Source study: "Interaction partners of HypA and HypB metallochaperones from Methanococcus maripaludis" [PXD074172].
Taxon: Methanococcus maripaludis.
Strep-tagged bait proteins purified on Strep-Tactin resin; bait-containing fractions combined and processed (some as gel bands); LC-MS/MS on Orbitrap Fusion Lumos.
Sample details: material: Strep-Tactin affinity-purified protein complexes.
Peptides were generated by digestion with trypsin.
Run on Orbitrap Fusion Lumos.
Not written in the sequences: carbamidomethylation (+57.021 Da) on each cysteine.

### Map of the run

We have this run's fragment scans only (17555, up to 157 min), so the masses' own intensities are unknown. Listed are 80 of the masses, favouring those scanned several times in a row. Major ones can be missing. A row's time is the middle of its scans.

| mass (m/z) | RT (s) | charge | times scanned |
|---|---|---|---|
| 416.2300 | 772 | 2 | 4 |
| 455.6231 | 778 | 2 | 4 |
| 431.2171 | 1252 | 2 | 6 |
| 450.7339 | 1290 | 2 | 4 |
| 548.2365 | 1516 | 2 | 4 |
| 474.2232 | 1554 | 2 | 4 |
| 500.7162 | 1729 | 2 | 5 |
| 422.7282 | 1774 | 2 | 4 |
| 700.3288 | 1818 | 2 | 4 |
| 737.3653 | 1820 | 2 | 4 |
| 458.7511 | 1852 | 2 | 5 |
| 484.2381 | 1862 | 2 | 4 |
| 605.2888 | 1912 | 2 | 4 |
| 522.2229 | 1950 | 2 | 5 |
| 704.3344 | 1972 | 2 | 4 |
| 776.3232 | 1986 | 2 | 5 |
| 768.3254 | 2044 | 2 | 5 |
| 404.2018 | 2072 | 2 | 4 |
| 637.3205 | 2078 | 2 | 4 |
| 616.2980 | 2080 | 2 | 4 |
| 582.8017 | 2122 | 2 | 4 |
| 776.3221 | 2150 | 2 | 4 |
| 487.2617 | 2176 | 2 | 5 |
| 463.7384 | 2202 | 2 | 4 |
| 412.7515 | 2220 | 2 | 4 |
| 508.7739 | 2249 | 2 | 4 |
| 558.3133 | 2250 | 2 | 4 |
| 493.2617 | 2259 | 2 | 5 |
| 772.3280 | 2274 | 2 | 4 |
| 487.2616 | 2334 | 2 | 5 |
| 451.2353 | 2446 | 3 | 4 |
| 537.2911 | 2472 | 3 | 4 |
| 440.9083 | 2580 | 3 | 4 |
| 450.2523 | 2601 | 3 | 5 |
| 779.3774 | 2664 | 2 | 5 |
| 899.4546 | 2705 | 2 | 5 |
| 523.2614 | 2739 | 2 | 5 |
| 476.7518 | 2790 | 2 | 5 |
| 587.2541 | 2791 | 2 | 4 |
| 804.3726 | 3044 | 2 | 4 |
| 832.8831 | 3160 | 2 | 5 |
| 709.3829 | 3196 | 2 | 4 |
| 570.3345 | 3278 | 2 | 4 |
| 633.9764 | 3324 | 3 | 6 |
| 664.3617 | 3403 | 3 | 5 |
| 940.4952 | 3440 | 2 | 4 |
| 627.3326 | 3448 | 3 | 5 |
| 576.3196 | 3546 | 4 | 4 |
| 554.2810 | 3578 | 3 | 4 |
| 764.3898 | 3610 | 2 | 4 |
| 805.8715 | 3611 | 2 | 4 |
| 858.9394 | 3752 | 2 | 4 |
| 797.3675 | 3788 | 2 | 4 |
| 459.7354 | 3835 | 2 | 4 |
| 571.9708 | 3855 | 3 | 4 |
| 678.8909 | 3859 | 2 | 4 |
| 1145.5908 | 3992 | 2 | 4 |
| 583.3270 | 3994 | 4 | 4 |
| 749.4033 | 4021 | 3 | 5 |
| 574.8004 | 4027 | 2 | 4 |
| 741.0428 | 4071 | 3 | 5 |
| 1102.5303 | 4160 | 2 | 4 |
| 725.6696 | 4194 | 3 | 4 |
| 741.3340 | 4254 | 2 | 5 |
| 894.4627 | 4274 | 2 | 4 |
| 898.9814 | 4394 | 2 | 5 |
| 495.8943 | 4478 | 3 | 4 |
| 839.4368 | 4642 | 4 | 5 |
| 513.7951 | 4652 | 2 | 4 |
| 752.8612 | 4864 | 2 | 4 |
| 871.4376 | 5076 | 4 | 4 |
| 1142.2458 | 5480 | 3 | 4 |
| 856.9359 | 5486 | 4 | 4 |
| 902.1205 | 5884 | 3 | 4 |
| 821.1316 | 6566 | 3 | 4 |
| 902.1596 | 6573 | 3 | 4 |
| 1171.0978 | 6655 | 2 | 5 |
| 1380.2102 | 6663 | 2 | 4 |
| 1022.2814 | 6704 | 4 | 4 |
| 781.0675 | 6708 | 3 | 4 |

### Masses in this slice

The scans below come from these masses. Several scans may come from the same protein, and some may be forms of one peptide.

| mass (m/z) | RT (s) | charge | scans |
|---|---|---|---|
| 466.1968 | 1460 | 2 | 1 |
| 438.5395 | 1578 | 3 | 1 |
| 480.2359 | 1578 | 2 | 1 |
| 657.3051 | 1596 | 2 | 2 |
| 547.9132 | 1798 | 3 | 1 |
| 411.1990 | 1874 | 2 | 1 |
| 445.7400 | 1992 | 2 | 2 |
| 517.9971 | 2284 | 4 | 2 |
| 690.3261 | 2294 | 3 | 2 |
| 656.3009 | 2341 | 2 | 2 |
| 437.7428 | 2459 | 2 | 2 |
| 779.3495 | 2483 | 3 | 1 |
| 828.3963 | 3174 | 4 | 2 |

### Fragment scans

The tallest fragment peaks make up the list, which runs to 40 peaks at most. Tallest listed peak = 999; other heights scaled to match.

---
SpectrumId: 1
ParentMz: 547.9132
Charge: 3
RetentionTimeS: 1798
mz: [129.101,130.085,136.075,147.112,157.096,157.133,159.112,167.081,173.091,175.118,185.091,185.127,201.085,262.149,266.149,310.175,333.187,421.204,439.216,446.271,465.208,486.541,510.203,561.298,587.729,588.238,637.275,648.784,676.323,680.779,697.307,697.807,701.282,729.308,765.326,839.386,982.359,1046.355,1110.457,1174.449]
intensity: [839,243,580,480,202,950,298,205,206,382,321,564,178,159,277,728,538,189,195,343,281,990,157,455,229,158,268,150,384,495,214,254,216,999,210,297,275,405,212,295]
First choice: IAPSVKDDDM[+15.9949]DEYK
Probability: 99%
Peak identities:
129.101	y1-H2O
130.085	y1-NH3
136.075	imm Y
147.112	y1
157.096	internal PS-CO
157.133	a2
167.081	internal PS-H2O
185.091	internal PS
185.127	b2
310.175	y2
421.204	y3-H2O
439.216	y3
486.541	y12+++
587.729	y9++
648.784	y11-CH4SO++
680.779	y11++
697.307	y12-CH4SO++
697.807	y12-CH4SO++ isotope
701.282	y5
729.308	y12++
982.359	y8-CH4SO
1046.355	y8
1110.457	y9-CH4SO
1174.449	y9

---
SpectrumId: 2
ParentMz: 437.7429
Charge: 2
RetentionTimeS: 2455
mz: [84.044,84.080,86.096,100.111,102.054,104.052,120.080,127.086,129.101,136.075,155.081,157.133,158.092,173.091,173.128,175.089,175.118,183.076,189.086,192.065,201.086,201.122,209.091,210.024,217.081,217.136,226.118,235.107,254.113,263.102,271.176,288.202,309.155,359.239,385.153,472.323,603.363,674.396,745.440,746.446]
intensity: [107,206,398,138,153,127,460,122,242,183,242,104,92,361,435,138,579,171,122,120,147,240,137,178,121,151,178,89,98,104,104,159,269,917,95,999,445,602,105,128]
First choice: EAAMIALR
Probability: 99%
Peak identities:
84.044	imm E-H2O
86.096	imm L/I
102.054	a1
104.052	imm M
158.092	y1-NH3
173.091	a2
175.118	y1
183.076	b2-H2O
201.086	b2
254.113	b3-H2O
271.176	y2-NH3
288.202	y2
359.239	y3
385.153	b4-H2O
472.323	y4
603.363	y5
674.396	y6
745.440	y7

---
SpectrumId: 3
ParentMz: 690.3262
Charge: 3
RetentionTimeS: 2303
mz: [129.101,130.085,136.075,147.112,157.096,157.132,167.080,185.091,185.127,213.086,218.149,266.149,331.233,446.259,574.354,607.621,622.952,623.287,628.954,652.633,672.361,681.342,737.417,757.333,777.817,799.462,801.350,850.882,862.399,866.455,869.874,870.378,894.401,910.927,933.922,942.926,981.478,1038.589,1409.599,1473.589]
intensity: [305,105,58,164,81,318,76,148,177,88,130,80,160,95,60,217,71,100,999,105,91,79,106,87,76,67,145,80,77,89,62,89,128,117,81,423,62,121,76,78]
Against scan 1, the neutral mass is about 427.24 Da heavier. Recurring here: scan 1's b2 and y1. Shifted by that mass, divided by the ion's charge: scan 1's y2 to 737.417 (y6 here), y3 to 866.455 (y7 here), y8 to 1473.589 (y12 here), y9++ to 801.350 (y13++ here), y11++ to 894.401 (y15++ here).
First choice: IAPSVKDDDM[+15.9949]DEYKDLAK
Probability: 99%
Peak identities:
129.101	y1-H2O
130.085	y1-NH3
136.075	imm Y
147.112	y1
157.096	internal PS-CO
157.132	a2
167.080	internal PS-H2O
185.091	internal PS
185.127	b2
218.149	y2
331.233	y3
446.259	y4
574.354	y5
628.954	y16+++
652.633	y17+++
737.417	y6
801.350	y13++
850.882	y14++
862.399	y15-CH4SO++
866.455	y7
869.874	b15++
870.378	b15++ isotope
894.401	y15++
910.927	y16-CH4SO++
933.922	y16-H2O++
942.926	y16++
981.478	y8
1409.599	y12-CH4SO
1473.589	y12

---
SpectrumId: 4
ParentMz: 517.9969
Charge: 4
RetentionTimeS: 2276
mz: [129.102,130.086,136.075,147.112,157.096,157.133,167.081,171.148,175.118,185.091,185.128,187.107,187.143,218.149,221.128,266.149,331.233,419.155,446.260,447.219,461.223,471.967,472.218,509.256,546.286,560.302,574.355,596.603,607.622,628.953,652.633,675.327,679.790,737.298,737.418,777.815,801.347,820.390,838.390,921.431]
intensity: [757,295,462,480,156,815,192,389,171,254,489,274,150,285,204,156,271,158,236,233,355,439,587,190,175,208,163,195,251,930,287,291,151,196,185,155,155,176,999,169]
Same neutral mass as scan 3, in a different charge state and at about the same time. Shared peaks include scan 3's y2, y3, y4, y5, y6, y13++, y16+++ and y17+++.
First choice: IAPSVKDDDM[+15.9949]DEYKDLAK
Probability: 99%
Peak identities:
129.102	y1-H2O
130.086	y1-NH3
136.075	imm Y
147.112	y1
157.096	internal PS-CO
157.133	a2
167.081	internal PS-H2O
185.091	internal PS
185.128	b2
187.107	internal SV
218.149	y2
331.233	y3
446.260	y4
471.967	y16++++
472.218	y16++++ isotope
574.355	y5
596.603	y15+++
628.953	y16+++
652.633	y17+++
679.790	y11++
737.298	y12++
737.418	y6
801.347	y13++

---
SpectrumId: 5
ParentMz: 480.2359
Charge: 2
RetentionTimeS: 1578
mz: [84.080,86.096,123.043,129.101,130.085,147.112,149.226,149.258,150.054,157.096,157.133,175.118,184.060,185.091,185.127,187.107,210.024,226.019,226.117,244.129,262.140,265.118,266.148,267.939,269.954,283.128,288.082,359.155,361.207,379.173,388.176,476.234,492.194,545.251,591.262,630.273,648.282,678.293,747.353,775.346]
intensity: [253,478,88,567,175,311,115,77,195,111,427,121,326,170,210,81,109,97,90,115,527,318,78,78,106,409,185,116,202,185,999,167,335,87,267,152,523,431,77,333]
Against scan 1, the neutral mass is about 682.26 Da lighter. Recurring here: scan 1's b2. Moved by the same mass, divided by the ion's charge: that scan's y9 to 492.194 (y4 here), y12++ to 388.176 (y7++ here).
First choice: IAPSVKDDD
Probability: 98%
Peak identities:
84.080	imm K-NH3
86.096	imm L/I
157.133	a2
185.127	b2
359.155	internal KDD
379.173	y7-H2O++
388.176	y7++
492.194	y4
591.262	y5
678.293	y6
775.346	y7

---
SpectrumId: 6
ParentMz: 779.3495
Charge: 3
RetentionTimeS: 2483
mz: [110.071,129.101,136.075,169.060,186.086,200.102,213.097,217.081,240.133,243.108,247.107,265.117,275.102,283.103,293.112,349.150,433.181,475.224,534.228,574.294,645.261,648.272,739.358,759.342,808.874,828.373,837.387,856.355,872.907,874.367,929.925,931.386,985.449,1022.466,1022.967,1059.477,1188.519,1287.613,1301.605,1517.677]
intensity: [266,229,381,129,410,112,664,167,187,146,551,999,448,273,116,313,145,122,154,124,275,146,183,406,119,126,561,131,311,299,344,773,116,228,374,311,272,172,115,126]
First choice: EYGQNAGVSEIEKGPENTGYHG
Probability: 99%
Peak identities:
110.071	imm H
136.075	imm Y
186.086	internal GQ
213.097	y2
217.081	internal SE
243.108	internal QN
265.117	a2
275.102	b2-H2O
293.112	b2
349.150	internal YGQ
433.181	y4
534.228	y5
645.261	b6-H2O
648.272	y6
759.342	y14++
808.874	y15++
837.387	y16++
856.355	y8-H2O
872.907	y17++
874.367	y8
929.925	y18++
931.386	y9
985.449	y19-NH3++
1022.466	y20++
1022.967	y20++ isotope
1059.477	y10
1188.519	y11
1301.605	y12
1517.677	y14

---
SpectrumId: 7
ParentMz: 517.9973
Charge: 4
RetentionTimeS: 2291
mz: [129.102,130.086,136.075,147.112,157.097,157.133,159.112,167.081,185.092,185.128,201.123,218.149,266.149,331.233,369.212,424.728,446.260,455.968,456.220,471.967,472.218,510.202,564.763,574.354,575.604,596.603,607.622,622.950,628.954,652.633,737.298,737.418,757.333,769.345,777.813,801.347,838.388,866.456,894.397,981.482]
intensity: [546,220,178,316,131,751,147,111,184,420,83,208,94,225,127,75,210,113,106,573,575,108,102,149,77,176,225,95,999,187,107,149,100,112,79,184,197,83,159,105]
The same precursor as scan 4 and at about the same time. The peaks in common include scan 4's y5, y6, y12++, y13++, y15+++, y16+++, y16++++ and y17+++.
First choice: IAPSVKDDDM[+15.9949]DEYKDLAK
Probability: 99%
Peak identities:
129.102	y1-H2O
130.086	y1-NH3
136.075	imm Y
147.112	y1
157.097	internal PS-CO
157.133	a2
167.081	internal PS-H2O
185.092	internal PS
185.128	b2
201.123	y2-NH3
218.149	y2
331.233	y3
369.212	b4
424.728	y7-H2O++
446.260	y4
471.967	y16++++
472.218	y16++++ isotope
564.763	y9++
574.354	y5
596.603	y15+++
628.954	y16+++
652.633	y17+++
737.298	y12++
737.418	y6
801.347	y13++
866.456	y7
894.397	y15++
981.482	y8

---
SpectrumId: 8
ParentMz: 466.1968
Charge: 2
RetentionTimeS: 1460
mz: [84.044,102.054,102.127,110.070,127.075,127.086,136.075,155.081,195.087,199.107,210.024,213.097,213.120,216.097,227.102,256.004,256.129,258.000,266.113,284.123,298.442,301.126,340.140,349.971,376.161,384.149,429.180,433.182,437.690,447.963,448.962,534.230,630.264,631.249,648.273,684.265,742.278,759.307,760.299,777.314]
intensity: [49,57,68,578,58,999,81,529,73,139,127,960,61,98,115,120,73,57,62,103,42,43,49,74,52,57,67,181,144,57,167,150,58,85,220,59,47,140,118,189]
Against scan 6, this peptide measures about 1404.65 Da lighter. The peaks in common include scan 6's y2, y4, y5 and y6.
First choice: GPENTGYHG
Probability: 99%
Peak identities:
84.044	imm E-H2O
102.054	imm E
110.070	imm H
127.086	a2
136.075	imm Y
155.081	b2
195.087	y2-H2O
199.107	internal PE-CO
213.097	y2
216.097	internal NT
227.102	internal PE
256.129	a3
266.113	b3-H2O
284.123	b3
301.126	internal YH
376.161	y3
433.182	y4
437.690	y8++
534.230	y5
630.264	y6-H2O
631.249	y6-NH3
648.273	y6
759.307	y7-H2O
777.314	y7

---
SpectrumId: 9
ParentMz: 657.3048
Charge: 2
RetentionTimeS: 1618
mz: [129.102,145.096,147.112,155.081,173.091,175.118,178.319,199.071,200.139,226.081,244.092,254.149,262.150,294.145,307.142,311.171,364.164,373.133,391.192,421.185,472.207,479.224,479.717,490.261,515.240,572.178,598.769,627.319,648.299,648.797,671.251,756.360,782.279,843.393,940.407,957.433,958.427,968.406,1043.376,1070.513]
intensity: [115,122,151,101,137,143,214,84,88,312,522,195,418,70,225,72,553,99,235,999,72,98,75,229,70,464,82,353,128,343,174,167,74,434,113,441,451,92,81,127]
First choice: ENINSEHVESR
Probability: 99%
Peak identities:
175.118	y1
226.081	b2-H2O
244.092	b2
262.150	y2
391.192	y3
479.224	y8++
490.261	y4
627.319	y5
648.299	prec-H2O++
648.797	prec-NH3++
756.360	y6
843.393	y7
940.407	y8-NH3
957.433	y8
1070.513	y9

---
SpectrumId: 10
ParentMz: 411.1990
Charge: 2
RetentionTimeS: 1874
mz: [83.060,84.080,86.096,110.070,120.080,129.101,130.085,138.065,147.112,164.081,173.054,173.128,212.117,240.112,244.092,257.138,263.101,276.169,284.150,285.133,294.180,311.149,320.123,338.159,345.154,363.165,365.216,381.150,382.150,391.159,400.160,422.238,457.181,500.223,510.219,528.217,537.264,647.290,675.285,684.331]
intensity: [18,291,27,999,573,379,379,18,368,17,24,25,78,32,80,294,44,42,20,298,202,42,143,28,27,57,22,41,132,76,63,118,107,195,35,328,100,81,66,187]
First choice: HFDGAFK
Probability: 99%
Peak identities:
84.080	imm K-NH3
110.070	imm H
120.080	imm F
129.101	y1-H2O
130.085	y1-NH3
147.112	y1
173.054	internal DG
244.092	internal DGA
257.138	a2
263.101	internal FD
276.169	y2-H2O
285.133	b2
294.180	y2
320.123	internal FDG
365.216	y3
382.150	b3-H2O
391.159	internal FDGA
400.160	b3
422.238	y4
457.181	b4
500.223	a5
528.217	b5
537.264	y5
647.290	a6
675.285	b6
684.331	y6

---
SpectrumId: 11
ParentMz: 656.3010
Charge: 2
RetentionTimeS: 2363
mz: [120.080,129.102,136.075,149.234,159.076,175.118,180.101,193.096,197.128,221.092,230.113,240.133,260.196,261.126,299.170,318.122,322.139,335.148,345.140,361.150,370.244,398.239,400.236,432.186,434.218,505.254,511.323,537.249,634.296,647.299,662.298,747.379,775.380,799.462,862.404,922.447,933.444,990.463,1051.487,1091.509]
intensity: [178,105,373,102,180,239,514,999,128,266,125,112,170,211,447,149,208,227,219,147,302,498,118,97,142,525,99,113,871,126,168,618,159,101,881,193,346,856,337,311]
First choice: GYTGADIEAVCR
Probability: 99%
Peak identities:
136.075	imm Y
159.076	internal TG
175.118	y1
193.096	a2
221.092	b2
230.113	internal TGA
318.122	y2-NH3
322.139	b3
335.148	y2
345.140	internal TGAD
361.150	b4-H2O
432.186	b5-H2O
434.218	y3
505.254	y4
537.249	y10-H2O++
634.296	y5
647.299	prec-H2O++
747.379	y6
862.404	y7
933.444	y8
990.463	y9
1091.509	y10

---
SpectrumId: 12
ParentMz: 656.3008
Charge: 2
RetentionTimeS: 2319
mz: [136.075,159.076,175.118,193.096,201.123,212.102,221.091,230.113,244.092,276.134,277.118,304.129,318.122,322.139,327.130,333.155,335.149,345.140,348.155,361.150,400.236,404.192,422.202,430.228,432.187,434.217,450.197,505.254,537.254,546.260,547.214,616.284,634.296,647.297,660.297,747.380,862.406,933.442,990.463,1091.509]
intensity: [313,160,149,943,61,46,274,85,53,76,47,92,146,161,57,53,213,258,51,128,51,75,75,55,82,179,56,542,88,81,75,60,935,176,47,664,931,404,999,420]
The same precursor as scan 11. Shared peaks include scan 11's y3, y4, y5, y6, y7, y8, y9 and y10.
First choice: GYTGADIEAVCR
Probability: 99%
Peak identities:
136.075	imm Y
159.076	internal TG
175.118	y1
193.096	a2
212.102	internal TGA-H2O
221.091	b2
230.113	internal TGA
244.092	internal GAD
304.129	b3-H2O
318.122	y2-NH3
322.139	b3
335.149	y2
345.140	internal TGAD
361.150	b4-H2O
422.202	a5
432.187	b5-H2O
434.217	y3
450.197	b5
505.254	y4
537.254	y10-H2O++
546.260	y10++
547.214	b6-H2O
616.284	y5-H2O
634.296	y5
647.297	prec-H2O++
660.297	b7-H2O
747.380	y6
862.406	y7
933.442	y8
990.463	y9
1091.509	y10

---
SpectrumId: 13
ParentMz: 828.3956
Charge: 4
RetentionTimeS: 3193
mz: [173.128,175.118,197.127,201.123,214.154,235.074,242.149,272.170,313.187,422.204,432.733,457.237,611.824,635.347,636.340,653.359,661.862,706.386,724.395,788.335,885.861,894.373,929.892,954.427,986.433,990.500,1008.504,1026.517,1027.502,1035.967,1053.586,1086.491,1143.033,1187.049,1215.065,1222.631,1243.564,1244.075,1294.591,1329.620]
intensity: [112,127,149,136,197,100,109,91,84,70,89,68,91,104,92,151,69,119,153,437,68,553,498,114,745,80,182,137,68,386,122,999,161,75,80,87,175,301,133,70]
First choice: no peptide assigned

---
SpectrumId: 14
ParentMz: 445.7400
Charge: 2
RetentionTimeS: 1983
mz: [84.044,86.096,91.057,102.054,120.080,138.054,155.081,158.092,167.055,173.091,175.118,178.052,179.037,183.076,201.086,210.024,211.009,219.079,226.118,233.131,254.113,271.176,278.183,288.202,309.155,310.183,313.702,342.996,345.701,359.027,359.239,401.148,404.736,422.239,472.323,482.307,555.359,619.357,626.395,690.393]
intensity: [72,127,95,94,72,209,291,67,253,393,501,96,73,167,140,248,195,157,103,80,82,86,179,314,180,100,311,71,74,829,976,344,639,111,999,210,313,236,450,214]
Against scan 2, this peptide measures about 15.99 Da heavier. Shared peaks include scan 2's b2, y1, y2, y3 and y4. Moved by the same mass: that scan's y5 to 619.357, y6 to 690.393.
First choice: EAAM[+15.9949]IALR
Probability: 99%
Peak identities:
84.044	imm E-H2O
86.096	imm L/I
102.054	a1
158.092	y1-NH3
173.091	a2
175.118	y1
183.076	b2-H2O
201.086	b2
219.079	internal AM[+15.9949]
254.113	b3-H2O
271.176	y2-NH3
278.183	y5-CH4SO++
288.202	y2
310.183	y5++
313.702	y6-CH4SO++
345.701	y6++
359.239	y3
401.148	b4-H2O
472.323	y4
555.359	y5-CH4SO
619.357	y5
626.395	y6-CH4SO
690.393	y6

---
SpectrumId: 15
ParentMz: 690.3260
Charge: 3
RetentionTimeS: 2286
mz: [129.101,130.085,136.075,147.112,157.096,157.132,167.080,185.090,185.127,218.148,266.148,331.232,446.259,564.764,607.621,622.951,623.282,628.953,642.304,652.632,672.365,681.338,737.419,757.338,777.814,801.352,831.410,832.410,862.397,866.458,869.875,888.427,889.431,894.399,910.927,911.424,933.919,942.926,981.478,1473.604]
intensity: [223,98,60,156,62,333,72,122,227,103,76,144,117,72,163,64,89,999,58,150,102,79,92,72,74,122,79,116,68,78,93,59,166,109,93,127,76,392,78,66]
Same precursor as scan 3 and at about the same time. Shared peaks include that scan's y7, y8, y12, y13++, y15++, y16++, y16+++ and y17+++.
First choice: IAPSVKDDDM[+15.9949]DEYKDLAK
Probability: 99%
Peak identities:
129.101	y1-H2O
130.085	y1-NH3
136.075	imm Y
147.112	y1
157.096	internal PS-CO
157.132	a2
167.080	internal PS-H2O
185.090	internal PS
185.127	b2
218.148	y2
331.232	y3
446.259	y4
564.764	y9++
628.953	y16+++
642.304	internal PSVKDD
652.632	y17+++
737.419	y6
801.352	y13++
862.397	y15-CH4SO++
866.458	y7
869.875	b15++
894.399	y15++
910.927	y16-CH4SO++
911.424	y16-CH4SO++ isotope
933.919	y16-H2O++
942.926	y16++
981.478	y8
1473.604	y12

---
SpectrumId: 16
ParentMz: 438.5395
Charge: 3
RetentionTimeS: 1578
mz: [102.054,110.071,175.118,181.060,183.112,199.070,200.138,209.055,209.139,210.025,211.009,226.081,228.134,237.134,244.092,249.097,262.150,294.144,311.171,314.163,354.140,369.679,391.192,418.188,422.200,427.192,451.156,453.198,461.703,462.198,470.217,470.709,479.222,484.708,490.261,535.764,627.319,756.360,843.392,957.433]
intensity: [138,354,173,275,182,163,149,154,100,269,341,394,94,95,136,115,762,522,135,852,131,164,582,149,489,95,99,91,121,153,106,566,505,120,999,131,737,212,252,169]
The same neutral mass as scan 9, in a different charge state. The peaks in common include that scan's y2, y3, y4, y5, y6, y7, y8 and y8++.
First choice: ENINSEHVESR
Probability: 99%
Peak identities:
102.054	a1
110.071	imm H
175.118	y1
200.138	internal NI-CO
209.139	internal HV-CO
226.081	b2-H2O
228.134	internal NI
237.134	internal HV
244.092	b2
262.150	y2
314.163	y5++
354.140	internal SEH
369.679	y6-H2O++
391.192	y3
422.200	y7++
470.217	y8-H2O++
470.709	y8-NH3++
479.222	y8++
490.261	y4
535.764	y9++
627.319	y5
756.360	y6
843.392	y7
957.433	y8

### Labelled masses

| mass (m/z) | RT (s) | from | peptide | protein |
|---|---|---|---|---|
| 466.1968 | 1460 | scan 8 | GPENTGYHG | Transitional endoplasmic reticulum ATPase (A0A7J9P876) |
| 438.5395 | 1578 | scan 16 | ENINSEHVESR | Transitional endoplasmic reticulum ATPase (A0A7J9P876) |
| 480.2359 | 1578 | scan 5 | IAPSVKDDD | Transitional endoplasmic reticulum ATPase (A0A7J9P876) |
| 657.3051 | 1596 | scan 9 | ENINSEHVESR | Transitional endoplasmic reticulum ATPase (A0A7J9P876) |
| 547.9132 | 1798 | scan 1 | IAPSVKDDDM[+15.9949]DEYK | Transitional endoplasmic reticulum ATPase (A0A7J9P876) |
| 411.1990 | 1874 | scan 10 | HFDGAFK | Transitional endoplasmic reticulum ATPase (A0A7J9P876) |
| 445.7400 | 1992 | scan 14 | EAAM[+15.9949]IALR | Transitional endoplasmic reticulum ATPase (A0A7J9P876) |
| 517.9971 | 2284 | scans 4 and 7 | IAPSVKDDDM[+15.9949]DEYKDLAK | Transitional endoplasmic reticulum ATPase (A0A7J9P876) |
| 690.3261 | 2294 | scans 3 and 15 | IAPSVKDDDM[+15.9949]DEYKDLAK | Transitional endoplasmic reticulum ATPase (A0A7J9P876) |
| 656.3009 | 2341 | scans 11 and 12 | GYTGADIEAVCR | Transitional endoplasmic reticulum ATPase (A0A7J9P876) |
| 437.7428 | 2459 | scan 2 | EAAMIALR | Transitional endoplasmic reticulum ATPase (A0A7J9P876) |
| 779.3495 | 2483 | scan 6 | EYGQNAGVSEIEKGPENTGYHG | Transitional endoplasmic reticulum ATPase (A0A7J9P876) |
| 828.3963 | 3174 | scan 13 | not assigned | - |

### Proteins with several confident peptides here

- Scans 1, 2, 3, 4, 5, 6, 7, 8, 9, 10, 11, 12, 14, 15 and 16: 9 peptides of Transitional endoplasmic reticulum ATPase (HNP88_000152, A0A7J9P876). These scans cover residues 710-747 and 749-788 of its 788 residues.